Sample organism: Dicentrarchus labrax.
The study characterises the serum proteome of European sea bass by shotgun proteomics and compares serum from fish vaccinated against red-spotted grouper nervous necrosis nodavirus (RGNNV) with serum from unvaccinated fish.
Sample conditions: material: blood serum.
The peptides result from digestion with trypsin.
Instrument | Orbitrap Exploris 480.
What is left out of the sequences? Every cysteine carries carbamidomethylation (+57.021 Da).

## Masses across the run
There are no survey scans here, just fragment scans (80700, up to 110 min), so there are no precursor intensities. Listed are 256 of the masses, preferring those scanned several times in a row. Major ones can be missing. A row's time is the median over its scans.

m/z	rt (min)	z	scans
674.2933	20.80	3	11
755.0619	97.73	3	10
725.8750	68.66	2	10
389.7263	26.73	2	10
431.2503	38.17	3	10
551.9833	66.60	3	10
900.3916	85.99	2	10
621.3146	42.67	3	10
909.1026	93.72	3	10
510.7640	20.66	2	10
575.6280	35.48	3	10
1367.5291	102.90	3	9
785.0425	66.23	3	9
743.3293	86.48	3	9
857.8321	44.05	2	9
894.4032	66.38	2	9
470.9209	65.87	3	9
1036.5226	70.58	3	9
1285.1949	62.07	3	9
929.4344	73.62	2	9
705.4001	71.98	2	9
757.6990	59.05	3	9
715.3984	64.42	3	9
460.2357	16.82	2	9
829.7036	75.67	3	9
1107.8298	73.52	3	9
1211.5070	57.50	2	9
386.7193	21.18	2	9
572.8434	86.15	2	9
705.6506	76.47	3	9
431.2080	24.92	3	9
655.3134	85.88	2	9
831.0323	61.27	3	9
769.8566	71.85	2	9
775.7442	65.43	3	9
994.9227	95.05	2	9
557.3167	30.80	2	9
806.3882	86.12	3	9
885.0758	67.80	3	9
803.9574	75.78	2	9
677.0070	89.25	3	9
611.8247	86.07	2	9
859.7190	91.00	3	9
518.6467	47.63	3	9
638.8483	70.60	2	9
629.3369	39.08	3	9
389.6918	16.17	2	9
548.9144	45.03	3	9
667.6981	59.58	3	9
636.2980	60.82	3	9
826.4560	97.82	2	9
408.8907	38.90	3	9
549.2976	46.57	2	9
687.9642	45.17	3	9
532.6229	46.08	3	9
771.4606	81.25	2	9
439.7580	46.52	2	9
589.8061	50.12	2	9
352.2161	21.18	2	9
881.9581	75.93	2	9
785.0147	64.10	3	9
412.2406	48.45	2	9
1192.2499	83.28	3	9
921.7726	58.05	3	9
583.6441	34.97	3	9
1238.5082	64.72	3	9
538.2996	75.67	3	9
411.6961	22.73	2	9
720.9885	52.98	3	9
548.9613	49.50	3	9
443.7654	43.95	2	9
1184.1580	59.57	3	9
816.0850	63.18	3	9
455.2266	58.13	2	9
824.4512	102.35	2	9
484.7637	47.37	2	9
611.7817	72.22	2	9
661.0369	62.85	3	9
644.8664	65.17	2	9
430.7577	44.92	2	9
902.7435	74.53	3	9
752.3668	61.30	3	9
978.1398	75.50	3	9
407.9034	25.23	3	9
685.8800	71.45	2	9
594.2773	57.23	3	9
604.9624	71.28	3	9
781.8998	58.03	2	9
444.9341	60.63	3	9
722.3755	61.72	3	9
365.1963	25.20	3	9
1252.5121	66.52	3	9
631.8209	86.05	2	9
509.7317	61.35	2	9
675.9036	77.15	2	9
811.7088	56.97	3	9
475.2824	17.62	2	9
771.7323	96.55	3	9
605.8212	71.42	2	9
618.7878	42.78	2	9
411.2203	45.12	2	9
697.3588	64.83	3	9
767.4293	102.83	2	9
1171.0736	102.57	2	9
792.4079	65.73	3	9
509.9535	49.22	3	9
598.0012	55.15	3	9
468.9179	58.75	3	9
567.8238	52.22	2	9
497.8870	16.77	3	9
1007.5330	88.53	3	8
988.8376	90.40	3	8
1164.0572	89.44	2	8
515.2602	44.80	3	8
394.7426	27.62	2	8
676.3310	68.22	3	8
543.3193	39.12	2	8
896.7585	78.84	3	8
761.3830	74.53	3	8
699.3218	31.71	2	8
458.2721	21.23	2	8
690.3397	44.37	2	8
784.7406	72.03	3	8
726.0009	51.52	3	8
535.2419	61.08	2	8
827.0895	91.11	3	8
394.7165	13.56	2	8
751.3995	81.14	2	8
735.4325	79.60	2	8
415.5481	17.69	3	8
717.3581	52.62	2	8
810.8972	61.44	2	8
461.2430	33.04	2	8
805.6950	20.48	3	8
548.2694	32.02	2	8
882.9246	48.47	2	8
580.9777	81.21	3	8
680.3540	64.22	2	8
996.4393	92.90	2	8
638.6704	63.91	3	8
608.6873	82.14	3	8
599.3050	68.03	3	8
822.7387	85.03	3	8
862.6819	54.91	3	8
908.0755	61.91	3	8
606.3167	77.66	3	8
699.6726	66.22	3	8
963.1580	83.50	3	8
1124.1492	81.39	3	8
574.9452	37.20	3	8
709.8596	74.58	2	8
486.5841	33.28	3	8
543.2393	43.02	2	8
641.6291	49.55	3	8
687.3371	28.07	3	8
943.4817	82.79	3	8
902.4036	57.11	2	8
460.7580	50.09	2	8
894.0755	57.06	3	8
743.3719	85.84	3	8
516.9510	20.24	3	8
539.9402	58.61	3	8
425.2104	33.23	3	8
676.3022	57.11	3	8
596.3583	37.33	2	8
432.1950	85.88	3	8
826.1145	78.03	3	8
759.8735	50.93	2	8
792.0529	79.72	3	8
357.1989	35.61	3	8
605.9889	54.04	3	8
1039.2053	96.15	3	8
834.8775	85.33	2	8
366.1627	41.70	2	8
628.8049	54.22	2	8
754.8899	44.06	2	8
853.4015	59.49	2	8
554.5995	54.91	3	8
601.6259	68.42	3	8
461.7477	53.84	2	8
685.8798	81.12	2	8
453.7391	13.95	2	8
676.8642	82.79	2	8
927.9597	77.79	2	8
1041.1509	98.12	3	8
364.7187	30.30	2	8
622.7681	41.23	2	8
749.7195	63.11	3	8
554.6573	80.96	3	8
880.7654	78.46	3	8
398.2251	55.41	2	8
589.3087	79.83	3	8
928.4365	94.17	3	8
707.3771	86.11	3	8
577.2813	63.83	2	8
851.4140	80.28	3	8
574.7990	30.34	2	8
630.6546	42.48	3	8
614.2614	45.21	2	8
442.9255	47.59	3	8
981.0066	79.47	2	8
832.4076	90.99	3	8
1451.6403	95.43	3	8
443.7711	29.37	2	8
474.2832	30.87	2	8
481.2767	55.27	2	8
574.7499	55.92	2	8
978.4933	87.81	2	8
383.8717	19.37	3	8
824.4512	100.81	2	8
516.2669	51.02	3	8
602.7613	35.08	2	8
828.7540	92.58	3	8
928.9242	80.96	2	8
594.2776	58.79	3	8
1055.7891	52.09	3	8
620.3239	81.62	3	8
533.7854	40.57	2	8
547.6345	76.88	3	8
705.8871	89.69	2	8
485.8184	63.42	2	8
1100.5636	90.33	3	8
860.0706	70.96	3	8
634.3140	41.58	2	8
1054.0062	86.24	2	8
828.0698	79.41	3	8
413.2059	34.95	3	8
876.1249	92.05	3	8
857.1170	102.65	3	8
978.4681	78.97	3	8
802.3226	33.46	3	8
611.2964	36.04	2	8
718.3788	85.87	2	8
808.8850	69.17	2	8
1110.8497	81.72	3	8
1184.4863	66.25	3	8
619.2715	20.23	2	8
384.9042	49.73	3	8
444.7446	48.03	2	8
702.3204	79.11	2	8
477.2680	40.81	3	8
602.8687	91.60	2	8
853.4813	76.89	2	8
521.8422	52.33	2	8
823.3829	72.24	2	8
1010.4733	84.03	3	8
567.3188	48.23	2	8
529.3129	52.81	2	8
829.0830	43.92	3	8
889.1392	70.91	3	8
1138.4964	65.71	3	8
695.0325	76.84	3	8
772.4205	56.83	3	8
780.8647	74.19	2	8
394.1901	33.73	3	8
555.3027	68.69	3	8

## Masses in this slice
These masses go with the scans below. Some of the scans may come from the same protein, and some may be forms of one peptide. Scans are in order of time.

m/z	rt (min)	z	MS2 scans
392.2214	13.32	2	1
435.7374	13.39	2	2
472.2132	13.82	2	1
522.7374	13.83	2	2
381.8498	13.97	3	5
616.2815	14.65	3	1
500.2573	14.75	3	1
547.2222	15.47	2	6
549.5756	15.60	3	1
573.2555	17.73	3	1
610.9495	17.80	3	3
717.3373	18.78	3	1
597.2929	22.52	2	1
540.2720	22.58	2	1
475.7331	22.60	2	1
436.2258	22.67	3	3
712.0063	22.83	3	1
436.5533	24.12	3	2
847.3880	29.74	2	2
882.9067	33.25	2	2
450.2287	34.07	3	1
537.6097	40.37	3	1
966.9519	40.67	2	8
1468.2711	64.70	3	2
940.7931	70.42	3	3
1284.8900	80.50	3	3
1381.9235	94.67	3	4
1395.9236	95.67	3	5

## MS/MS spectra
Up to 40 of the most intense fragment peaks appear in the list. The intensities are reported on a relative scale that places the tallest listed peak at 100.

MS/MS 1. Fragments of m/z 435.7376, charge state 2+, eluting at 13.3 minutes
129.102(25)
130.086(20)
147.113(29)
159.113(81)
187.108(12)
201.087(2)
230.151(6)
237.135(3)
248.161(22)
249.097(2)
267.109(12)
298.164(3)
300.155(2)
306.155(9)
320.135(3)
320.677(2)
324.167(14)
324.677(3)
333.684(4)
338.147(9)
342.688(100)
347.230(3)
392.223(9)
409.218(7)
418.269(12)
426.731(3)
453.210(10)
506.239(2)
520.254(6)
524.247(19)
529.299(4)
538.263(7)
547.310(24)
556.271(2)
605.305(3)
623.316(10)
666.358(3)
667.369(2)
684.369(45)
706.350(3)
Putative IDs:
  SVHEAVTK	very strong, 99%
Fragment annotation: 342.69 [y6++]; 159.11 [a2]; 684.37 [y6]; 147.11 [y1]; 129.10 [y1-H2O]; 547.31 [y5]; 248.16 [y2]; 130.09 [y1-NH3]; 524.25 [b5]; 324.17 [b3]; 418.27 [y4]; 267.11 [internal HE]; 187.11 [b2]; 453.21 [b4]; 623.32 [b6]; 338.15 [internal HEA]; 392.22 [y7++]; 306.16 [b3-H2O]; 230.15 [y2-H2O]; 333.68 [y6-H2O++]; 529.30 [y5-H2O]; 347.23 [y3]; 320.14 [internal HEA-H2O]; 605.31 [b6-H2O]; 237.14 [internal VH]; 426.73 [prec-H2O++]; 666.36 [y6-H2O]; 706.35 [b7-H2O]; 201.09 [internal EA]; 249.10 [internal HE-H2O]; 506.24 [b5-H2O]; 300.16 [internal EAV]

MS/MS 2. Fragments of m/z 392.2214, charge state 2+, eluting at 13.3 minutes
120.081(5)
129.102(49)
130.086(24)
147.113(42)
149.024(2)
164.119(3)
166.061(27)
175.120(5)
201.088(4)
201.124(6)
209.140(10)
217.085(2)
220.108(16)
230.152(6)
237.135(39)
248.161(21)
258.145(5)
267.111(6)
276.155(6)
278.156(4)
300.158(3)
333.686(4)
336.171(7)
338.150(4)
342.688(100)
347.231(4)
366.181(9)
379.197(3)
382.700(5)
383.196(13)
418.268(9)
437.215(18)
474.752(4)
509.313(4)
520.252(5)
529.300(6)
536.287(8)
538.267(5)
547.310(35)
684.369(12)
Against scan 1, the neutral mass is about 87.03 Da lighter. Shared peaks include scan 1's y1, y2, y3, y4, y5, y6 and y6++. Moved by the same mass: scan 1's b3 to 237.14 (b2 here), b4 to 366.18 (b3 here), b5 to 437.22 (b4 here), b6 to 536.29 (b5 here).
Putative IDs:
  VHEAVTK	very strong, 99%
Fragment annotation: 342.69 [y6++]; 129.10 [y1-H2O]; 147.11 [y1]; 237.14 [b2]; 547.31 [y5]; 130.09 [y1-NH3]; 248.16 [y2]; 437.22 [b4]; 684.37 [y6]; 209.14 [a2]; 418.27 [y4]; 366.18 [b3]; 536.29 [b5]; 230.15 [y2-H2O]; 529.30 [y5-H2O]; 267.11 [internal HE]; 201.12 [y4-NH3++]; 201.09 [internal EA]; 333.69 [y6-H2O++]; 347.23 [y3]; 300.16 [internal EAV]

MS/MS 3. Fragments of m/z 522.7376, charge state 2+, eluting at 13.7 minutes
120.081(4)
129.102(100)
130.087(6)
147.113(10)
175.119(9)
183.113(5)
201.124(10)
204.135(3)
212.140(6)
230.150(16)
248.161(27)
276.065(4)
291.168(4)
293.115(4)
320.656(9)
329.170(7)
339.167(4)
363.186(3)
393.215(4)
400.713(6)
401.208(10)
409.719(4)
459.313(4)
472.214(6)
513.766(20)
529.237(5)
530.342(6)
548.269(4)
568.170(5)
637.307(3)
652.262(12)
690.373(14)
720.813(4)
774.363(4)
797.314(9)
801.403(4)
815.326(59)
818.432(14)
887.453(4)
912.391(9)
Putative IDs:
  TKYECDTK	very strong, 99%
Fragment annotation: 129.10 [y1-H2O]; 815.33 [y6]; 248.16 [y2]; 230.15 [b2]; 652.26 [y5]; 147.11 [y1]; 797.31 [b6]; 472.21 [y7++]; 130.09 [y1-NH3]; 212.14 [b2-H2O]; 568.17 [internal YECD]; 393.22 [b3]; 363.19 [y3]

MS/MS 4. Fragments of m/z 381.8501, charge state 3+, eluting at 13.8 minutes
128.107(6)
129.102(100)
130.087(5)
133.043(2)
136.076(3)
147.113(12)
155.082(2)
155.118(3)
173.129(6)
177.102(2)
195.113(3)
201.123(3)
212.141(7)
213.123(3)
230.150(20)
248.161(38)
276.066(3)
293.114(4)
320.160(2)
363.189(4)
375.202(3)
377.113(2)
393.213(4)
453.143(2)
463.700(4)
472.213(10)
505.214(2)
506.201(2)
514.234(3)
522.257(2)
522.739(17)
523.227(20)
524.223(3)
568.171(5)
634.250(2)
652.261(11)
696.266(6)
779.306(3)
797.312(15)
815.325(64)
Compared with scan 3, this peptide measures about 99.07 Da heavier. Recurring here: scan 3's y1, y2, y3, y5, y6 and y7++.
Putative IDs:
  VTKYECDTK	very strong, 99%
Fragment annotation: 129.10 [y1-H2O]; 815.33 [y6]; 248.16 [y2]; 230.15 [y2-H2O]; 522.74 [y8++]; 797.31 [y6-H2O]; 147.11 [y1]; 652.26 [y5]; 472.21 [y7++]; 173.13 [a2]; 130.09 [y1-NH3]; 568.17 [internal YECD]; 463.70 [y7-NH3++]; 363.19 [y3]; 393.21 [internal TKY]; 293.11 [internal YE]; 136.08 [immonium Y]; 276.07 [internal CD]; 375.20 [internal TKY-H2O]; 201.12 [b2]; 522.26 [internal TKYE]; 634.25 [y5-H2O]; 133.04 [immonium C(cam)]; 377.11 [internal CDT]; 505.21 [y4-H2O]; 453.14 [internal YEC]

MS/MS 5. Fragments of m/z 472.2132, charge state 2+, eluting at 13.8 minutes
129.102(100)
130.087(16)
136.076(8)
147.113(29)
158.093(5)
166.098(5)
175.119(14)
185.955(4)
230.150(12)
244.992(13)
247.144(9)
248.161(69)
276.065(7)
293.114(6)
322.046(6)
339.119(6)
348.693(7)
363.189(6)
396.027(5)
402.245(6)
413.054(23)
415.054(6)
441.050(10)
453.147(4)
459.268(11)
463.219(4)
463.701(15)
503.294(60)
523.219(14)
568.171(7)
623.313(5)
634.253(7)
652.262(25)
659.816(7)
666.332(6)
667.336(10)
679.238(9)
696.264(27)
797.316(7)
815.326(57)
Compared with scan 3, the neutral mass is about 101.05 Da lighter. Shared peaks include scan 3's y1, y2, y3, y5 and y6. Shifted by that mass: that scan's b6 to 696.26 (b5 here).
Putative IDs:
  KYECDTK	very strong, 99%
Fragment annotation: 129.10 [y1-H2O]; 248.16 [y2]; 815.33 [y6]; 147.11 [y1]; 696.26 [b5]; 652.26 [y5]; 130.09 [y1-NH3]; 463.70 [prec-NH3++]; 523.22 [y4]; 230.15 [y2-H2O]; 679.24 [b5-NH3]; 136.08 [immonium Y]; 276.07 [internal CD]; 568.17 [internal YECD]; 797.32 [b6]; 634.25 [y5-H2O]; 293.11 [internal YE]; 363.19 [y3]; 453.15 [internal YEC]

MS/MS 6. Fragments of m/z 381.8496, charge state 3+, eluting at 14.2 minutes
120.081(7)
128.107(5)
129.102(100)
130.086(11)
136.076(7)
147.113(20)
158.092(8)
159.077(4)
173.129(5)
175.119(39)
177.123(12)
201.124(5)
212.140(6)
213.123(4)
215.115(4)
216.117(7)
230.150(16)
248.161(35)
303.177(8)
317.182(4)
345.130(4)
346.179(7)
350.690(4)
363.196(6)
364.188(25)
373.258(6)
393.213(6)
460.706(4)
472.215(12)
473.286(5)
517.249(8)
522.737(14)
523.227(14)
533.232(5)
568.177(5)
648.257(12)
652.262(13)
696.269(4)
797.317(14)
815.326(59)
The same precursor as scan 4 and at about the same time. The peaks in common include scan 4's b2, y1, y2, y5, y6, y7++ and y8++.
Putative IDs:
  VTKYECDTK	very strong, 99%
Fragment annotation: 129.10 [y1-H2O]; 815.33 [y6]; 248.16 [y2]; 147.11 [y1]; 230.15 [y2-H2O]; 522.74 [y8++]; 797.32 [y6-H2O]; 652.26 [y5]; 472.22 [y7++]; 130.09 [y1-NH3]; 136.08 [immonium Y]; 393.21 [internal TKY]; 173.13 [a2]; 201.12 [b2]

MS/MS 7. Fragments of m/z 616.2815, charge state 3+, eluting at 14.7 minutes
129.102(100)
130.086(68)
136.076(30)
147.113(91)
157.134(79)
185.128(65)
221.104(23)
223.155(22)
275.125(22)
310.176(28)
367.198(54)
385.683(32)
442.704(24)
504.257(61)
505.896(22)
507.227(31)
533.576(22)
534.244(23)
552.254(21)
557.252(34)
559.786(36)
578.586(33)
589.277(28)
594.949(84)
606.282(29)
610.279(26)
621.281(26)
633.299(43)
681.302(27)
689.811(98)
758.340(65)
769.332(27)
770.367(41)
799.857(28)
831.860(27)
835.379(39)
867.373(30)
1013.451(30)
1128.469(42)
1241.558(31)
Putative IDs:
  LAM[Oxidation]HHIDENHEHGYK	very strong, 99%
Fragment annotation: 129.10 [y1-H2O]; 689.81 [y11++]; 147.11 [y1]; 594.95 [prec-CH4SO+++]; 157.13 [a2]; 130.09 [y1-NH3]; 185.13 [b2]; 758.34 [y12++]; 504.26 [y4]; 367.20 [y3]; 633.30 [y5]; 1128.47 [y9]; 835.38 [y14-CH4SO++]; 578.59 [y14+++]; 385.68 [y6++]; 507.23 [y8++]; 1241.56 [y10]; 1013.45 [y8]; 136.08 [immonium Y]; 867.37 [y14++]; 606.28 [b5]; 799.86 [y13-CH4SO++]; 310.18 [y2]; 769.33 [b13++]; 681.30 [y11-NH3++]; 831.86 [y13++]; 621.28 [y10++]; 610.28 [prec-H2O+++]; 442.70 [y7++]; 275.13 [internal HH]; 505.90 [y12+++]

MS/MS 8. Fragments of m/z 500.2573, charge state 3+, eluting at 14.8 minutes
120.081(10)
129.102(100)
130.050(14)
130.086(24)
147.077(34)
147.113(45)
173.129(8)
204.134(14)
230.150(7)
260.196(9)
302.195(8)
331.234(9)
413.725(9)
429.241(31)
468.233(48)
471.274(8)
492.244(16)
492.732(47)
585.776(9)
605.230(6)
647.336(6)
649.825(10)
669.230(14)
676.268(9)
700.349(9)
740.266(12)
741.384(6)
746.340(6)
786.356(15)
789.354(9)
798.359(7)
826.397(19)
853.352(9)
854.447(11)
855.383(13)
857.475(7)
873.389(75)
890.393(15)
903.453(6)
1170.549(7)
Against scan 4, the neutral mass is about 355.22 Da heavier. The peaks in common include that scan's y1. Moved by the same mass, divided by the ion's charge: scan 4's y6 to 1170.55 (y9 here), y7++ to 649.83 (y10++ here), y8++ to 700.35 (y11++ here).
Putative IDs:
  VTKYECDTKQVK	strong, 90%
Fragment annotation: 129.10 [y1-H2O]; 147.11 [y1]; 130.09 [y1-NH3]; 649.83 [y10++]; 700.35 [y11++]; 585.78 [y9++]; 173.13 [a2]; 302.20 [y5++]; 1170.55 [y9]

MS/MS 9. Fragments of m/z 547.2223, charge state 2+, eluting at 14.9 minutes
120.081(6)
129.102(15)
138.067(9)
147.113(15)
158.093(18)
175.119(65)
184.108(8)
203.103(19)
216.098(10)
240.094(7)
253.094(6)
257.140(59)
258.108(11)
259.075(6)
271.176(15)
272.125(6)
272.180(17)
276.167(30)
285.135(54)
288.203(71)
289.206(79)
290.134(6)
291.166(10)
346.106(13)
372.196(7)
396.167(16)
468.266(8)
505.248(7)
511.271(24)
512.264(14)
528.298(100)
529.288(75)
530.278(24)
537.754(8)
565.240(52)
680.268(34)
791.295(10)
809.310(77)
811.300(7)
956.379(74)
Putative IDs:
  HFEDCETR	very strong, 99%
Fragment annotation: 809.31 [y6]; 956.38 [y7]; 175.12 [y1]; 257.14 [a2]; 285.14 [b2]; 565.24 [y4]; 680.27 [y5]; 276.17 [y2]; 158.09 [y1-NH3]; 396.17 [b3-H2O]; 791.30 [y6-H2O]; 120.08 [immonium F]

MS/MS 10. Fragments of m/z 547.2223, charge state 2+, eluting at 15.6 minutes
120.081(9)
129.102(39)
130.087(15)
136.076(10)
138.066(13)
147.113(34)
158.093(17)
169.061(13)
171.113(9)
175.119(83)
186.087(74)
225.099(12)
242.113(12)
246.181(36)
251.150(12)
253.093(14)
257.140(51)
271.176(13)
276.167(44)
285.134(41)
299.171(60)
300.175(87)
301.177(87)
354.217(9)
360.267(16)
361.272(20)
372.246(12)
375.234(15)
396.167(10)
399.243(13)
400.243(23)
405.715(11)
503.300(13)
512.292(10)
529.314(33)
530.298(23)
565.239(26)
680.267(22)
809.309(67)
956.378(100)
The same precursor as scan 9. Shared peaks include that scan's b2, y1, y2, y4, y5, y6 and y7.
Putative IDs:
  HFEDCETR	very strong, 99%
Fragment annotation: 956.38 [y7]; 175.12 [y1]; 809.31 [y6]; 257.14 [a2]; 276.17 [y2]; 285.13 [b2]; 565.24 [y4]; 680.27 [y5]; 158.09 [y1-NH3]; 396.17 [b3-H2O]; 120.08 [immonium F]

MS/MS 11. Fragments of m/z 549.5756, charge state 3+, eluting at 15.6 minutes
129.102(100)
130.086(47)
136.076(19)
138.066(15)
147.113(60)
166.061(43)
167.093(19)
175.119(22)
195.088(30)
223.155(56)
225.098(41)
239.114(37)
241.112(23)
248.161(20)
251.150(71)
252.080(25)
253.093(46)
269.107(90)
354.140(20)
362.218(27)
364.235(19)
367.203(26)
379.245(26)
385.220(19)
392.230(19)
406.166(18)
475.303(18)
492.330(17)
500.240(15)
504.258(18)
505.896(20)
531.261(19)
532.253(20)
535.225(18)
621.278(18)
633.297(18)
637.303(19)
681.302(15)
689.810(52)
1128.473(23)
Compared with scan 7, this peptide measures about 200.12 Da lighter. The peaks in common include scan 7's y1, y4, y5, y9, y10++, y11++ and y12+++. Moved by the same mass: scan 7's b5 to 406.17 (b3 here).
Putative IDs:
  MHHIDENHEHGYK	very strong, 99%
Fragment annotation: 129.10 [y1-H2O]; 269.11 [b2]; 147.11 [y1]; 689.81 [y11++]; 130.09 [y1-NH3]; 241.11 [a2]; 1128.47 [y9]; 505.90 [y12+++]; 136.08 [immonium Y]; 504.26 [y4]; 406.17 [b3]; 633.30 [y5]; 621.28 [y10++]; 681.30 [y11-NH3++]

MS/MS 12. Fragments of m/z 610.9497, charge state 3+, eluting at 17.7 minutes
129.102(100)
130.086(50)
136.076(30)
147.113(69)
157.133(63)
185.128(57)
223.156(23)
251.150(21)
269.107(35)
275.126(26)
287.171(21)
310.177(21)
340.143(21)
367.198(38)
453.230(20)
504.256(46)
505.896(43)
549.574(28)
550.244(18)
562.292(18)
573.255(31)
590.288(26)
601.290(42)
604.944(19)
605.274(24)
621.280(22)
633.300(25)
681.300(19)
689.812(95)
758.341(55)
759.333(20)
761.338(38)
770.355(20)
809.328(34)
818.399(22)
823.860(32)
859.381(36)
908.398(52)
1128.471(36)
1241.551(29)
Against scan 7, the neutral mass is about 16.00 Da lighter. Recurring here: scan 7's y4, y5, y9, y10, y10++, y11++, y12++ and y12+++. Shifted by that mass, divided by the ion's charge: that scan's b5 to 590.29, b13++ to 761.34, y13++ to 823.86, y14++ to 859.38, y14+++ to 573.26.
Putative IDs:
  LAMHHIDENHEHGYK	very strong, 99%
Fragment annotation: 129.10 [y1-H2O]; 689.81 [y11++]; 147.11 [y1]; 157.13 [a2]; 185.13 [b2]; 758.34 [y12++]; 130.09 [y1-NH3]; 504.26 [y4]; 505.90 [y12+++]; 761.34 [b13++]; 367.20 [y3]; 859.38 [y14++]; 1128.47 [y9]; 269.11 [internal MH]; 823.86 [y13++]; 573.26 [y14+++]; 136.08 [immonium Y]; 1241.55 [y10]; 549.57 [y13+++]; 275.13 [internal HH]; 590.29 [b5]; 633.30 [y5]; 605.27 [prec-NH3+++]; 223.16 [internal HI-CO]; 621.28 [y10++]; 818.40 [b7]; 310.18 [y2]; 251.15 [internal HI]; 340.14 [internal AMH]; 770.36 [y6]; 453.23 [b4]; 681.30 [y11-NH3++]; 604.94 [prec-H2O+++]; 562.29 [a5]

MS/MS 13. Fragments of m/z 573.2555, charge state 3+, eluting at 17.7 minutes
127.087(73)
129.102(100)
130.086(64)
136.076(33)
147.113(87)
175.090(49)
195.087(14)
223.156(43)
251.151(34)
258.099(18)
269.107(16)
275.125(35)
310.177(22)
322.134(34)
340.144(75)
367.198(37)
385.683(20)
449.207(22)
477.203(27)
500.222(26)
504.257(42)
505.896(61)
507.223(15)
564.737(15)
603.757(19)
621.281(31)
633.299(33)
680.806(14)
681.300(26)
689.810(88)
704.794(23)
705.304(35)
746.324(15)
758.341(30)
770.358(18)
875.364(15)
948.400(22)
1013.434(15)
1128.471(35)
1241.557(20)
Relative to scan 11, the neutral mass is about 71.04 Da heavier. The peaks in common include scan 11's y1, y4, y5, y9, y10++, y11++ and y12+++. Moved by the same mass: scan 11's b2 to 340.14 (b3 here), b3 to 477.20 (b4 here).
Putative IDs:
  AMHHIDENHEHGYK	very strong, 99%
Fragment annotation: 129.10 [y1-H2O]; 689.81 [y11++]; 147.11 [y1]; 340.14 [b3]; 130.09 [y1-NH3]; 505.90 [y12+++]; 175.09 [a2]; 223.16 [internal HI-CO]; 504.26 [y4]; 367.20 [y3]; 1128.47 [y9]; 275.13 [internal HH]; 322.13 [b3-H2O]; 251.15 [internal HI]; 633.30 [y5]; 136.08 [immonium Y]; 621.28 [y10++]; 758.34 [y12++]; 477.20 [b4]; 681.30 [y11-NH3++]; 704.79 [b12++]; 948.40 [b8]; 310.18 [y2]; 449.21 [a4]; 385.68 [y6++]; 1241.56 [y10]; 770.36 [y6]; 269.11 [internal MH]; 507.22 [y8++]; 564.74 [y9++]; 195.09 [internal HG]; 680.81 [y11-H2O++]

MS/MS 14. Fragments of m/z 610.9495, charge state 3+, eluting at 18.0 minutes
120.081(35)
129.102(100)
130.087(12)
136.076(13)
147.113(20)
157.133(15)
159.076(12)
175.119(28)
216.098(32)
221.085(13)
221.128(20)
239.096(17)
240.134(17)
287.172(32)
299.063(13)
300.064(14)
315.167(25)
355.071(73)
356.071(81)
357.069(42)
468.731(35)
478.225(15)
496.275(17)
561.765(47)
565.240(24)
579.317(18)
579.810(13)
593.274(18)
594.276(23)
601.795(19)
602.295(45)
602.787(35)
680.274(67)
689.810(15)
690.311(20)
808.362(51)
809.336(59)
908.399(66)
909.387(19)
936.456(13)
Putative IDs:
  LAMHHIDENHEHGYK	weak, 60%
Fragment annotation: 129.10 [y1-H2O]; 147.11 [y1]; 690.31 [y11++ iso1]; 689.81 [y11++]; 157.13 [a2]; 136.08 [immonium Y]; 130.09 [y1-NH3]

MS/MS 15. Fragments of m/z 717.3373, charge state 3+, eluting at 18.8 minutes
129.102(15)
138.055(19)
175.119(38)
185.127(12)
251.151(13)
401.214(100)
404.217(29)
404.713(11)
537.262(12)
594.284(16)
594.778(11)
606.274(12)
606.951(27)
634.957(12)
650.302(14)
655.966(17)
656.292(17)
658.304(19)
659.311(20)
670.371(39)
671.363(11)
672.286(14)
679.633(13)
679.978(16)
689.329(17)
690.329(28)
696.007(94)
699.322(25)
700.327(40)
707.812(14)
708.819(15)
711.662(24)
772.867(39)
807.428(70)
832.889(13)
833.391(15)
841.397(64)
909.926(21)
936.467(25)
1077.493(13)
Against scan 7, this peptide measures about 303.17 Da heavier. Shared peaks include that scan's b2 and b5. Shifted by that mass, divided by the ion's charge: scan 7's y3 to 670.37 (y5 here), y4 to 807.43 (y6 here), y5 to 936.47 (y7 here), y6++ to 537.26 (y8++ here), y7++ to 594.28 (y9++ here).
Putative IDs:
  LAM[Oxidation]HHIDENHEHGYKFR	very strong, 99%
Fragment annotation: 696.01 [prec-CH4SO+++]; 807.43 [y6]; 841.40 [y13++]; 772.87 [y12++]; 670.37 [y5]; 175.12 [y1]; 404.22 [y6++]; 606.95 [y14+++]; 936.47 [y7]; 711.66 [prec-NH3+++]; 909.93 [y14++]; 655.97 [y15+++]; 594.28 [y9++]; 833.39 [y13-NH3++ iso1]; 672.29 [b11++]; 707.81 [y11-NH3++]; 650.30 [y10-NH3++]; 1077.49 [b9]; 251.15 [internal HI]; 832.89 [y13-NH3++]; 606.27 [b5]; 537.26 [y8++]; 185.13 [b2]

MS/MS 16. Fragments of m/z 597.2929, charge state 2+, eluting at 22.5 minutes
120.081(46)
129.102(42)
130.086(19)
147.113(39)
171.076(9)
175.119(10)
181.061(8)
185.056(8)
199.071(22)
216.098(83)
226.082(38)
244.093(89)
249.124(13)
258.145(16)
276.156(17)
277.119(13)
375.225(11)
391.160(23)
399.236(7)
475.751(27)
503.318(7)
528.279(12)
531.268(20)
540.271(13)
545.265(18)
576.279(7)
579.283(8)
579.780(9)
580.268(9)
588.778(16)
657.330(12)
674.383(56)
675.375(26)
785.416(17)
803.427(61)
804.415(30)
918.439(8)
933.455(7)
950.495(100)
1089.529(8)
Putative IDs:
  NEFEGNKVEK	very strong, 99%
Fragment annotation: 950.50 [y8]; 244.09 [b2]; 216.10 [a2]; 803.43 [y7]; 674.38 [y6]; 120.08 [immonium F]; 129.10 [y1-H2O]; 147.11 [y1]; 226.08 [b2-H2O]; 475.75 [y8++]; 391.16 [b3]; 531.27 [y9-H2O++]; 130.09 [y1-NH3]; 785.42 [y7-H2O]; 276.16 [y2]; 258.15 [y2-H2O]; 588.78 [prec-NH3++]; 249.12 [internal EF-CO]; 540.27 [y9++]; 277.12 [internal EF]; 375.23 [y3]; 918.44 [b8]; 503.32 [y4]; 399.24 [internal GNKV]

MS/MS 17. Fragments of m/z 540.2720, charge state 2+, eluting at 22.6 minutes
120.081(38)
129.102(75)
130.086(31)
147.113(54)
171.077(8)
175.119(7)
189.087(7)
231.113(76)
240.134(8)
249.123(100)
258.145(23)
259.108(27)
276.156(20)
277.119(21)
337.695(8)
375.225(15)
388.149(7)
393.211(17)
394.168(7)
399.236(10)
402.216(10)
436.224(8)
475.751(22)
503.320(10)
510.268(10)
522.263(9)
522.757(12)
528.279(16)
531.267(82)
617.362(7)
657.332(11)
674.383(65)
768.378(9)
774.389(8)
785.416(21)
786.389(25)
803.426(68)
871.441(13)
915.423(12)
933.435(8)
Against scan 16, this peptide measures about 114.04 Da lighter. Recurring here: scan 16's y1, y2, y3, y4, y6, y7 and y8++. Moved by the same mass: scan 16's b3 to 277.12 (b2 here).
Putative IDs:
  EFEGNKVEK	very strong, 99%
Fragment annotation: 249.12 [a2]; 531.27 [prec-H2O++]; 129.10 [y1-H2O]; 803.43 [y7]; 674.38 [y6]; 147.11 [y1]; 120.08 [immonium F]; 130.09 [y1-NH3]; 259.11 [b2-H2O]; 258.15 [y2-H2O]; 475.75 [y8++]; 277.12 [b2]; 785.42 [y7-H2O]; 276.16 [y2]; 393.21 [y7-H2O++]; 375.23 [y3]; 915.42 [b8-H2O]; 503.32 [y4]; 399.24 [internal GNKV]; 402.22 [y7++]; 933.44 [b8]; 337.70 [y6++]; 388.15 [b3-H2O]; 617.36 [y5]

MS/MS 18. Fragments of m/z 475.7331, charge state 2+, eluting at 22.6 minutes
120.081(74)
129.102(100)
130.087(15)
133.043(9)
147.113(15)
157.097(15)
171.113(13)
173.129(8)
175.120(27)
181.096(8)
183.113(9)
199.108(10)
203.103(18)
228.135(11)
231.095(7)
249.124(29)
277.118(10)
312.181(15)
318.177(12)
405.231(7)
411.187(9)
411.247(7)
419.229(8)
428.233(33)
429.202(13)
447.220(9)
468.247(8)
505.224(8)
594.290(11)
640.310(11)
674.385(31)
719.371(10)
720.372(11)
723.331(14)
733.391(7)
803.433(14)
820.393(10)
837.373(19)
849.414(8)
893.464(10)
Putative IDs:
  LNEFEGNK	very strong, 99%
Fragment annotation: 129.10 [y1-H2O]; 120.08 [immonium F]; 837.37 [y7]; 130.09 [y1-NH3]; 147.11 [y1]; 723.33 [y6]; 318.18 [y3]; 594.29 [y5]; 228.14 [b2]; 447.22 [y4]

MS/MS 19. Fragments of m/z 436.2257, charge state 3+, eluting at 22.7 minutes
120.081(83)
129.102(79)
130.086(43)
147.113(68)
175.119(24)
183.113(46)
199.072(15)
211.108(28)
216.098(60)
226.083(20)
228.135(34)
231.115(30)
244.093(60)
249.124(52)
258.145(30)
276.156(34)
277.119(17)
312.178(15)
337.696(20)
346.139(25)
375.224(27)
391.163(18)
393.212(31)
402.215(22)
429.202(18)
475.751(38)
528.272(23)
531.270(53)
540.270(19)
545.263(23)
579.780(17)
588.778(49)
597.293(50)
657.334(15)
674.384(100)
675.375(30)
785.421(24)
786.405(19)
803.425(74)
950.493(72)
Relative to scan 16, the neutral mass is about 113.08 Da heavier. The peaks in common include scan 16's y1, y2, y3, y6, y7, y8, y8++ and y9++.
Putative IDs:
  LNEFEGNKVEK	very strong, 99%
Fragment annotation: 674.38 [y6]; 120.08 [immonium F]; 129.10 [y1-H2O]; 803.43 [y7]; 950.49 [y8]; 147.11 [y1]; 216.10 [internal NE-CO]; 244.09 [internal NE]; 531.27 [y9-H2O++]; 249.12 [internal EF-CO]; 597.29 [y10++]; 588.78 [y10-NH3++]; 130.09 [y1-NH3]; 475.75 [y8++]; 228.14 [b2]; 276.16 [y2]; 393.21 [y7-H2O++]; 258.15 [y2-H2O]; 211.11 [b2-NH3]; 375.22 [y3]; 785.42 [y7-H2O]; 402.22 [y7++]; 226.08 [internal NE-H2O]; 337.70 [y6++]; 540.27 [y9++]; 786.41 [y7-NH3]; 391.16 [internal NEF]; 277.12 [internal EF]

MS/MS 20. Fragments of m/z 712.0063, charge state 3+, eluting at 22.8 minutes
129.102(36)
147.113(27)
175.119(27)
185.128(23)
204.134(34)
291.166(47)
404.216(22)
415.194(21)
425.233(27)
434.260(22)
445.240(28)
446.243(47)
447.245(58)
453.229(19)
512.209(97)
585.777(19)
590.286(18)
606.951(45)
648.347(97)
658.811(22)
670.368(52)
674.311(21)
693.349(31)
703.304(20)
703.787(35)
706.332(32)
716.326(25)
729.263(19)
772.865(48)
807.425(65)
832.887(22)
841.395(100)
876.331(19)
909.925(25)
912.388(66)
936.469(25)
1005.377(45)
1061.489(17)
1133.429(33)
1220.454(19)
Against scan 15, the neutral mass is about 15.99 Da lighter. The peaks in common include that scan's y5, y6, y6++, y7, y12++, y13++, y14++ and y14+++. Moved by the same mass: that scan's b5 to 590.29, b9 to 1061.49.
Putative IDs:
  LAMHHIDENHEHGYKFR	very strong, 99%
Fragment annotation: 841.40 [y13++]; 807.43 [y6]; 670.37 [y5]; 772.87 [y12++]; 606.95 [y14+++]; 706.33 [prec-NH3+++]; 425.23 [a4]; 175.12 [y1]; 936.47 [y7]; 909.93 [y14++]; 716.33 [y11++]; 185.13 [b2]; 658.81 [y10++]; 832.89 [y13-NH3++]; 404.22 [y6++]; 674.31 [y16+++]; 585.78 [y9-NH3++]; 453.23 [b4]; 590.29 [b5]; 1061.49 [b9]

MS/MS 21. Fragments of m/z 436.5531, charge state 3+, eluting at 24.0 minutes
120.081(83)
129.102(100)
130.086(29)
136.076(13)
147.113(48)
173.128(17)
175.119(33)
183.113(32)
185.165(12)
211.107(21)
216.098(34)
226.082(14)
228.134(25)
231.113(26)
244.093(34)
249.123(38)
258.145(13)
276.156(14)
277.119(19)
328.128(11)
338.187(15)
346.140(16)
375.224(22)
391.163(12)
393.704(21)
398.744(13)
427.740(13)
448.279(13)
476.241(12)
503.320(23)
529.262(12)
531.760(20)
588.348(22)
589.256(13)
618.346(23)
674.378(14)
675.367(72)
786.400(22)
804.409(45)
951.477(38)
Relative to scan 19, the neutral mass is about 0.98 Da heavier. The peaks in common include scan 19's b2, y1, y2 and y3. Shifted by that mass, divided by the ion's charge: scan 19's y6 to 675.37, y6++ to 338.19, y7 to 804.41, y8 to 951.48, y8++ to 476.24.
Putative IDs:
  LNEFEGN[Deamidated]KVEK	very strong, 99%
Fragment annotation: 129.10 [y1-H2O]; 120.08 [immonium F]; 675.37 [y6]; 147.11 [y1]; 804.41 [y7]; 249.12 [internal EF-CO]; 951.48 [y8]; 216.10 [internal NE-CO]; 244.09 [internal NE]; 130.09 [y1-NH3]; 228.13 [b2]; 503.32 [y4]; 618.35 [y5]; 375.22 [y3]; 786.40 [y7-H2O]; 393.70 [y7-H2O++]; 211.11 [b2-NH3]; 531.76 [y9-H2O++]; 277.12 [internal EF]; 338.19 [y6++]; 276.16 [y2]; 226.08 [internal NE-H2O]; 258.15 [y2-H2O]; 476.24 [y8++]; 391.16 [internal NEF]

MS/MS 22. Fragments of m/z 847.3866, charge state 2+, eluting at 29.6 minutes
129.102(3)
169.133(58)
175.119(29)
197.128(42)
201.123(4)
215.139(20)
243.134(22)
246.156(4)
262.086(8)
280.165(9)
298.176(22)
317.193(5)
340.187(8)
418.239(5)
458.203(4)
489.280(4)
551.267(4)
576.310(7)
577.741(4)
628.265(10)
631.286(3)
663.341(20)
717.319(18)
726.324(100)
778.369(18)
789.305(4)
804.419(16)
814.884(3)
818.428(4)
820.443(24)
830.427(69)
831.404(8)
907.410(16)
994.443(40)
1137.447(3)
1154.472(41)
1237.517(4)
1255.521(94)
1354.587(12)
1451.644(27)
Putative IDs:
  LEPVTCSEDSSATAAR	very strong, 99%
Fragment annotation: 726.32 [y14++]; 1255.52 [y12]; 169.13 [internal PV-CO]; 197.13 [internal PV]; 1154.47 [y11]; 994.44 [y10]; 175.12 [y1]; 1451.64 [y14]; 298.18 [internal PVT]; 243.13 [b2]; 663.34 [y7]; 215.14 [a2]; 717.32 [y14-H2O++]; 778.37 [y8]; 907.41 [y9]; 1354.59 [y13]; 628.27 [y12++]; 280.17 [internal PVT-H2O]; 262.09 [internal TC]; 340.19 [b3]; 576.31 [y6]; 418.24 [y4]; 317.19 [y3]; 458.20 [internal PVTC]; 246.16 [y2]; 201.12 [internal VT]; 1237.52 [y12-H2O]; 577.74 [y11++]; 489.28 [y5]; 1137.45 [y11-NH3]

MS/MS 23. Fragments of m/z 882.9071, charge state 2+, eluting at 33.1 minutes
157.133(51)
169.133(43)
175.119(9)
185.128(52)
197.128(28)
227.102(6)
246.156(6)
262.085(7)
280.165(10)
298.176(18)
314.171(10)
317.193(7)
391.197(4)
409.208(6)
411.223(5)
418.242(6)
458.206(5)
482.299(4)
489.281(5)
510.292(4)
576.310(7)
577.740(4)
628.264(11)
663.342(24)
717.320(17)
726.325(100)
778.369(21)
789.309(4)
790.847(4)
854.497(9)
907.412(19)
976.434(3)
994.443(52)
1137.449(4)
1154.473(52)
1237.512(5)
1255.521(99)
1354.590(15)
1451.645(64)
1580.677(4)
Compared with scan 22, the neutral mass is about 71.04 Da heavier. Recurring here: scan 22's y10, y11, y11++, y12, y12++, y13, y14 and y14++. Moved by the same mass: scan 22's b2 to 314.17 (b3 here), b3 to 411.22 (b4 here).
Putative IDs:
  ALEPVTCSEDSSATAAR	very strong, 99%
Fragment annotation: 726.33 [y14++]; 1255.52 [y12]; 1451.65 [y14]; 1154.47 [y11]; 994.44 [y10]; 185.13 [b2]; 157.13 [a2]; 169.13 [internal PV-CO]; 197.13 [internal PV]; 663.34 [y7]; 778.37 [y8]; 907.41 [y9]; 298.18 [internal PVT]; 717.32 [y14-H2O++]; 1354.59 [y13]; 628.26 [y12++]; 314.17 [b3]; 280.17 [internal PVT-H2O]; 175.12 [y1]; 576.31 [y6]; 317.19 [y3]; 262.09 [internal TC]; 418.24 [y4]; 227.10 [internal EP]; 246.16 [y2]; 411.22 [b4]; 1237.51 [y12-H2O]; 458.21 [internal PVTC]; 489.28 [y5]; 1137.45 [y11-NH3]; 1580.68 [y15]; 510.29 [b5]; 482.30 [a5]; 577.74 [y11++]; 790.85 [y15++]; 976.43 [y10-H2O]

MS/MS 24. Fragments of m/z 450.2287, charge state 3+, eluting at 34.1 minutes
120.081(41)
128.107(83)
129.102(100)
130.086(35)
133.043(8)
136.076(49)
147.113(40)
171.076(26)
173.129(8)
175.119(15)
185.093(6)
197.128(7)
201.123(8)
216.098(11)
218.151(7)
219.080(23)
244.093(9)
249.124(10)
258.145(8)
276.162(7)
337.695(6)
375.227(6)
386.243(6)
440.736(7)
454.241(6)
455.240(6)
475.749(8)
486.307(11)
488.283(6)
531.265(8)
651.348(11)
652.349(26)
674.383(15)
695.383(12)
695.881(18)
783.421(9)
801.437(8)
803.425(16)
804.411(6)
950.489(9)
Compared with scan 19, the neutral mass is about 42.01 Da heavier. Recurring here: scan 19's y1, y3, y6, y6++, y7, y8 and y8++.
Putative IDs:
  [Acetyl]-LNEFEGNKVEK	strong, 85%
Fragment annotation: 129.10 [y1-H2O]; 128.11 [a1]; 120.08 [immonium F]; 147.11 [y1]; 130.09 [y1-NH3]; 803.43 [y7]; 674.38 [y6]; 950.49 [y8]; 531.27 [y9-H2O++]; 475.75 [y8++]; 258.15 [y2-H2O]; 337.70 [y6++]; 375.23 [y3]

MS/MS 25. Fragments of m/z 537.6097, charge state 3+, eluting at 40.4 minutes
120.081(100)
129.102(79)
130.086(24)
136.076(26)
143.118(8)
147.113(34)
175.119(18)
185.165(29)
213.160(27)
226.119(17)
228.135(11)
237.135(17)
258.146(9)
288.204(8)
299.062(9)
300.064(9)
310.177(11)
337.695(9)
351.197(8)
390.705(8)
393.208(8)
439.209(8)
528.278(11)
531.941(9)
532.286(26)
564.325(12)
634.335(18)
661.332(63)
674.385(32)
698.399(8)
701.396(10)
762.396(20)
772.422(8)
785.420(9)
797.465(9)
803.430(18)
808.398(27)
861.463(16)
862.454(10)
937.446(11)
Relative to scan 19, this peptide measures about 304.15 Da heavier. Shared peaks include that scan's y1, y6, y6++ and y7. Shifted by that mass: that scan's b2 to 532.29 (b4 here).
Putative IDs:
  FRLN[Deamidated]EFEGNKVEK	strong, 85%
Fragment annotation: 120.08 [immonium F]; 129.10 [y1-H2O]; 661.33 [b5]; 147.11 [y1]; 674.39 [y6]; 808.40 [b6]; 532.29 [b4]; 130.09 [y1-NH3]; 803.43 [y7]; 937.45 [b7]; 337.70 [y6++]; 785.42 [y7-H2O]; 258.15 [y2-H2O]; 531.94 [prec-NH3+++]; 393.21 [y7-H2O++]

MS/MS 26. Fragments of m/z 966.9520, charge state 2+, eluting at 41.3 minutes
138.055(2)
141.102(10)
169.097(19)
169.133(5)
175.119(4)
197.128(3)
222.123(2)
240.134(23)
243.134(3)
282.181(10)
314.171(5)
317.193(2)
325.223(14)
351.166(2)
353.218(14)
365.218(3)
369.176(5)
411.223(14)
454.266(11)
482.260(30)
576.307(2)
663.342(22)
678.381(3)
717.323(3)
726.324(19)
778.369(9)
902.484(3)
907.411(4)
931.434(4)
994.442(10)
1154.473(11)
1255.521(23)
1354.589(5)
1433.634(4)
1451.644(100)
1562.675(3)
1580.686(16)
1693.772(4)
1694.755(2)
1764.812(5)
Relative to scan 23, the neutral mass is about 168.09 Da heavier. Recurring here: that scan's y9, y10, y11, y12, y13, y14, y14++ and y15. Shifted by that mass: that scan's b2 to 353.22 (b4 here), b3 to 482.26 (b5 here), b5 to 678.38 (b7 here).
Putative IDs:
  APALEPVTCSEDSSATAAR	very strong, 99%
Fragment annotation: 1451.64 [y14]; 482.26 [b5]; 1255.52 [y12]; 240.13 [b3]; 663.34 [y7]; 169.10 [b2]; 726.32 [y14++]; 1580.69 [y15]; 411.22 [internal PALE]; 353.22 [b4]; 325.22 [a4]; 1154.47 [y11]; 454.27 [a5]; 141.10 [a2]; 282.18 [internal PAL]; 994.44 [y10]; 778.37 [y8]; 314.17 [internal ALE]; 1354.59 [y13]; 1764.81 [y17]; 169.13 [internal PV-CO]; 907.41 [y9]; 1693.77 [y16]; 931.43 [y18++]; 175.12 [y1]; 1433.63 [y14-H2O]; 1562.68 [y15-H2O]; 197.13 [internal PV]; 678.38 [b7]; 243.13 [internal LE]; 717.32 [y14-H2O++]; 317.19 [y3]; 222.12 [b3-H2O]; 576.31 [y6]

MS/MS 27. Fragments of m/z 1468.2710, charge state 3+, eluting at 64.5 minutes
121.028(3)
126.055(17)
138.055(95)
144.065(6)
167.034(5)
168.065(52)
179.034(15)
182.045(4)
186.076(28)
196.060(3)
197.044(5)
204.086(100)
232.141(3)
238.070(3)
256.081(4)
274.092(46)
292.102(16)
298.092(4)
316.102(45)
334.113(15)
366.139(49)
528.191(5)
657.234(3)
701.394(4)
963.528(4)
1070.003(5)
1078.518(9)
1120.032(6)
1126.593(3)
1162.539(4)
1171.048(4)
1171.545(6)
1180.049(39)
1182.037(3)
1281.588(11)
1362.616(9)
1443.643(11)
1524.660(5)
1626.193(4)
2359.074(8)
Putative IDs:
  FNQN[Glycan:HexNAc5Hex4NeuAc2]SSNTHYYVLQEVGR isolated at M+1	strong, 90%
Fragment annotation: 204.09 [ox HexNAc]; 138.06 [ox HexNAc fragment]; 168.07 [ox HexNAc-2H2O]; 366.14 [ox HexHexNAc]; 274.09 [ox NeuAc-H2O]; 1180.05 [Y1++]; 186.08 [ox HexNAc-H2O]; 292.10 [ox NeuAc]; 1443.64 [Y4++]; 1281.59 [Y2++]; 1362.62 [Y3++]; 1078.52 [Y0++]; 2359.07 [Y1]; 144.07 [ox HexNAc fragment]; 528.19 [ox Hex2HexNAc]; 1524.66 [Y5++]; 701.39 [y6]; 963.53 [y8]; 1126.59 [y9]; 657.23 [ox HexHexNAcNeuAc]; 232.14 [y2]

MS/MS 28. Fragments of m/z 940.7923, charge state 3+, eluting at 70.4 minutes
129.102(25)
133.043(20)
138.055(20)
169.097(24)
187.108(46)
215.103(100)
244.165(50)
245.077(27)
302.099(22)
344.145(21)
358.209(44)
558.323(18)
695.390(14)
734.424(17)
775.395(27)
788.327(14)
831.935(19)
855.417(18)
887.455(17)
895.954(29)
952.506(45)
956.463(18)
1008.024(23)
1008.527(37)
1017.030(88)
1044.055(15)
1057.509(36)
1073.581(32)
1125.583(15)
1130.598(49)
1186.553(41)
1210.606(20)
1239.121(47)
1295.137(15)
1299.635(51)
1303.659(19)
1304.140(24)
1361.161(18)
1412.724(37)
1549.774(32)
Putative IDs:
  VDEGCNIELQLHLLETTCHTVNPK	very strong, 99%
Fragment annotation: 215.10 [b2]; 1017.03 [y17++]; 1299.64 [y11]; 244.17 [y2]; 1130.60 [y19++]; 1239.12 [y21++]; 187.11 [a2]; 952.51 [y16++]; 358.21 [y3]; 1186.55 [y10]; 1008.53 [y17-NH3++]; 1412.72 [y12]; 1057.51 [y9]; 1073.58 [y18++]; 1549.77 [y13]; 895.95 [y15++]; 775.40 [y13++]; 245.08 [internal DE]; 129.10 [y1-H2O]; 1008.02 [y17-H2O++]; 302.10 [internal DEG]; 344.15 [b3]; 1210.61 [y20++]; 133.04 [immonium C(cam)]; 831.94 [y14++]; 956.46 [y8]; 1361.16 [y23++]; 855.42 [y7]; 558.32 [y5]; 887.46 [y15-NH3++]; 1295.14 [y22-NH3++]; 788.33 [b7]; 695.39 [y6]

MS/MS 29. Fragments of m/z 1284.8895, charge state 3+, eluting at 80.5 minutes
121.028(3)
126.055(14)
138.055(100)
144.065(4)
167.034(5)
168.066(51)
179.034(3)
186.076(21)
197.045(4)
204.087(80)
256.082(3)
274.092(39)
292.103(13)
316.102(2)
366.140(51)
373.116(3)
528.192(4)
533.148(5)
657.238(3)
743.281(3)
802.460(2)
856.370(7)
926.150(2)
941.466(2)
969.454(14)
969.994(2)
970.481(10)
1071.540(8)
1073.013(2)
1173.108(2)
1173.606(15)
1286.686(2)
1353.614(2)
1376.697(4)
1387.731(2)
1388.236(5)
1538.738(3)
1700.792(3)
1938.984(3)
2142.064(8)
Putative IDs:
  CPDCPILIPLN[Glycan:HexNAc4Hex5NeuAc1]NTNGLK	strong, 90%
Fragment annotation: 138.06 [ox HexNAc fragment]; 204.09 [ox HexNAc]; 168.07 [ox HexNAc-2H2O]; 366.14 [ox HexHexNAc]; 274.09 [ox NeuAc-H2O]; 186.08 [ox HexNAc-H2O]; 969.45 [b8]; 292.10 [ox NeuAc]; 1071.54 [Y1++]; 2142.06 [Y1]; 856.37 [b7]; 533.15 [b4]; 144.07 [ox HexNAc fragment]; 528.19 [ox Hex2HexNAc]; 743.28 [b6]; 1938.98 [Y0]; 373.12 [b3]; 657.24 [ox HexHexNAcNeuAc]; 969.99 [Y0++]

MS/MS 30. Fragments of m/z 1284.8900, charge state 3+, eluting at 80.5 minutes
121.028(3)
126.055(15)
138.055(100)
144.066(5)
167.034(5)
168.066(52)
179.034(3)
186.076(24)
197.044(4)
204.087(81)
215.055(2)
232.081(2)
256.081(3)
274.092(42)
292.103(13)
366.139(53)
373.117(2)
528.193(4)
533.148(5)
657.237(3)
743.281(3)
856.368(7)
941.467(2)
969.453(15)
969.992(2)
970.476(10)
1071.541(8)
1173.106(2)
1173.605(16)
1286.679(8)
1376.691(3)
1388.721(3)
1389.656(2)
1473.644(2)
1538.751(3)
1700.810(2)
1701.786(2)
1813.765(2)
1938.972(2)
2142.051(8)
Putative IDs:
  CPDCPILIPLN[Glycan:HexNAc4Hex5NeuAc1]NTNGLK	strong, 90%
Fragment annotation: 138.06 [ox HexNAc fragment]; 204.09 [ox HexNAc]; 366.14 [ox HexHexNAc]; 168.07 [ox HexNAc-2H2O]; 274.09 [ox NeuAc-H2O]; 186.08 [ox HexNAc-H2O]; 969.45 [b8]; 292.10 [ox NeuAc]; 2142.05 [Y1]; 856.37 [b7]; 533.15 [b4]; 144.07 [ox HexNAc fragment]; 528.19 [ox Hex2HexNAc]; 743.28 [b6]; 657.24 [ox HexHexNAcNeuAc]; 1938.97 [Y0]; 969.99 [Y0++]; 373.12 [b3]; 1389.66 [b12-H2O]

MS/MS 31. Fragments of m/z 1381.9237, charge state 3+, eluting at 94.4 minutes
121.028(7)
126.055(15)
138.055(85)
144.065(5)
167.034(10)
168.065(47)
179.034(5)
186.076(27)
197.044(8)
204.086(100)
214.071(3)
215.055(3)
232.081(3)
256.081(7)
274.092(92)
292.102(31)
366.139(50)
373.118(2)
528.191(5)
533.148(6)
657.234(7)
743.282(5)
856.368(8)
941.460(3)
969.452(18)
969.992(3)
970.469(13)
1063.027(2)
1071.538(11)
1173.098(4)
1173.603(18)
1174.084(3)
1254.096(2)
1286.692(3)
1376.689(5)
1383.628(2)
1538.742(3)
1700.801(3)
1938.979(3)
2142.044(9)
Putative IDs:
  CPDCPILIPLN[Glycan:HexNAc4Hex5NeuAc2]NTNGLK	strong, 90%
Fragment annotation: 204.09 [ox HexNAc]; 274.09 [ox NeuAc-H2O]; 138.06 [ox HexNAc fragment]; 366.14 [ox HexHexNAc]; 168.07 [ox HexNAc-2H2O]; 292.10 [ox NeuAc]; 186.08 [ox HexNAc-H2O]; 969.45 [b8]; 1071.54 [Y1++]; 2142.04 [Y1]; 856.37 [b7]; 657.23 [ox HexHexNAcNeuAc]; 533.15 [b4]; 528.19 [ox Hex2HexNAc]; 144.07 [ox HexNAc fragment]; 743.28 [b6]; 1938.98 [Y0]; 969.99 [Y0++]; 941.46 [a8]; 373.12 [b3]; 1254.10 [Y3++]

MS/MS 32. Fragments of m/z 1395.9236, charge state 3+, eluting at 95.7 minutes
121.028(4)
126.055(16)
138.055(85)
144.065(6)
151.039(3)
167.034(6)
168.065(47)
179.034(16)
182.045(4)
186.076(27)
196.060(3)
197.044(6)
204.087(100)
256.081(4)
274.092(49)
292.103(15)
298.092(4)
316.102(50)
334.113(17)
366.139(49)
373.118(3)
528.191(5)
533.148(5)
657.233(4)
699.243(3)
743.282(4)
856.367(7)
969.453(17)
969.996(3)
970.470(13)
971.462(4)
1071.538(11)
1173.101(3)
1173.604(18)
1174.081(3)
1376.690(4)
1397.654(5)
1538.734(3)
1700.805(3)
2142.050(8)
Putative IDs:
  CPDCPILIPLN[Glycan:HexNAc5Hex4NeuAc2]NTNGLK isolated at M+1	strong, 90%
Fragment annotation: 204.09 [ox HexNAc]; 138.06 [ox HexNAc fragment]; 274.09 [ox NeuAc-H2O]; 366.14 [ox HexHexNAc]; 168.07 [ox HexNAc-2H2O]; 186.08 [ox HexNAc-H2O]; 969.45 [b8]; 292.10 [ox NeuAc]; 1071.54 [Y1++]; 2142.05 [Y1]; 856.37 [b7]; 144.07 [ox HexNAc fragment]; 533.15 [b4]; 528.19 [ox Hex2HexNAc]; 657.23 [ox HexHexNAcNeuAc]; 743.28 [b6]; 373.12 [b3]; 970.00 [Y0++]

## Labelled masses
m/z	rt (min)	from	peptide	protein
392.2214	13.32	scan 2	VHEAVTK	ahsg1
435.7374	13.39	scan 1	SVHEAVTK	ahsg1
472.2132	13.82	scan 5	KYECDTK	ahsg1
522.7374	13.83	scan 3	TKYECDTK	ahsg1
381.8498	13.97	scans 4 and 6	VTKYECDTK	ahsg1
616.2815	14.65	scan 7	LAM[Oxidation]HHIDENHEHGYK	ahsg1
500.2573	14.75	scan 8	VTKYECDTKQVK	ahsg1
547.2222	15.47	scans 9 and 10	HFEDCETR	ahsg1
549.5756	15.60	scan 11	MHHIDENHEHGYK	ahsg1
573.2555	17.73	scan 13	AMHHIDENHEHGYK	ahsg1
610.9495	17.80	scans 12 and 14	LAMHHIDENHEHGYK	ahsg1
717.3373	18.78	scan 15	LAM[Oxidation]HHIDENHEHGYKFR	ahsg1
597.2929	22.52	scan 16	NEFEGNKVEK	ahsg1
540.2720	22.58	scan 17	EFEGNKVEK	ahsg1
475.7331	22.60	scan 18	LNEFEGNK	ahsg1
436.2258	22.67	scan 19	LNEFEGNKVEK	ahsg1
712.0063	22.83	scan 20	LAMHHIDENHEHGYKFR	ahsg1
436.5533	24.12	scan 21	LNEFEGN[Deamidated]KVEK	ahsg1
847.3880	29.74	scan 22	LEPVTCSEDSSATAAR	ahsg1
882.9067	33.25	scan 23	ALEPVTCSEDSSATAAR	ahsg1
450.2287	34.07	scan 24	[Acetyl]-LNEFEGNKVEK	ahsg1
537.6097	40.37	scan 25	FRLN[Deamidated]EFEGNKVEK	ahsg1
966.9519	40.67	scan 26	APALEPVTCSEDSSATAAR	ahsg1
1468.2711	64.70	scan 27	FNQN[Glycan:HexNAc5Hex4NeuAc2]SSNTHYYVLQEVGR isolated at M+1	ahsg1
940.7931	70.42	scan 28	VDEGCNIELQLHLLETTCHTVNPK	ahsg1
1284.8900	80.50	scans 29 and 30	CPDCPILIPLN[Glycan:HexNAc4Hex5NeuAc1]NTNGLK	ahsg1
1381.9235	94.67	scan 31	CPDCPILIPLN[Glycan:HexNAc4Hex5NeuAc2]NTNGLK	ahsg1
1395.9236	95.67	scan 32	CPDCPILIPLN[Glycan:HexNAc5Hex4NeuAc2]NTNGLK isolated at M+1	ahsg1

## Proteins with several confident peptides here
- Scans 1, 2, 3, 4, 5, 6, 7, 8, 9, 10, 11, 12, 13, 15, 16, 17, 18, 19, 20, 21, 22, 23, 24, 25, 26, 27, 28, 29, 30, 31 and 32: 22 peptides of Cystatin fetuin-A-type domain-containing protein (ahsg1, A0A8P4FWC9). These scans cover residues 20-98, 122-133 and 138-180 of its 391 residues. Scan 14 may belong here too.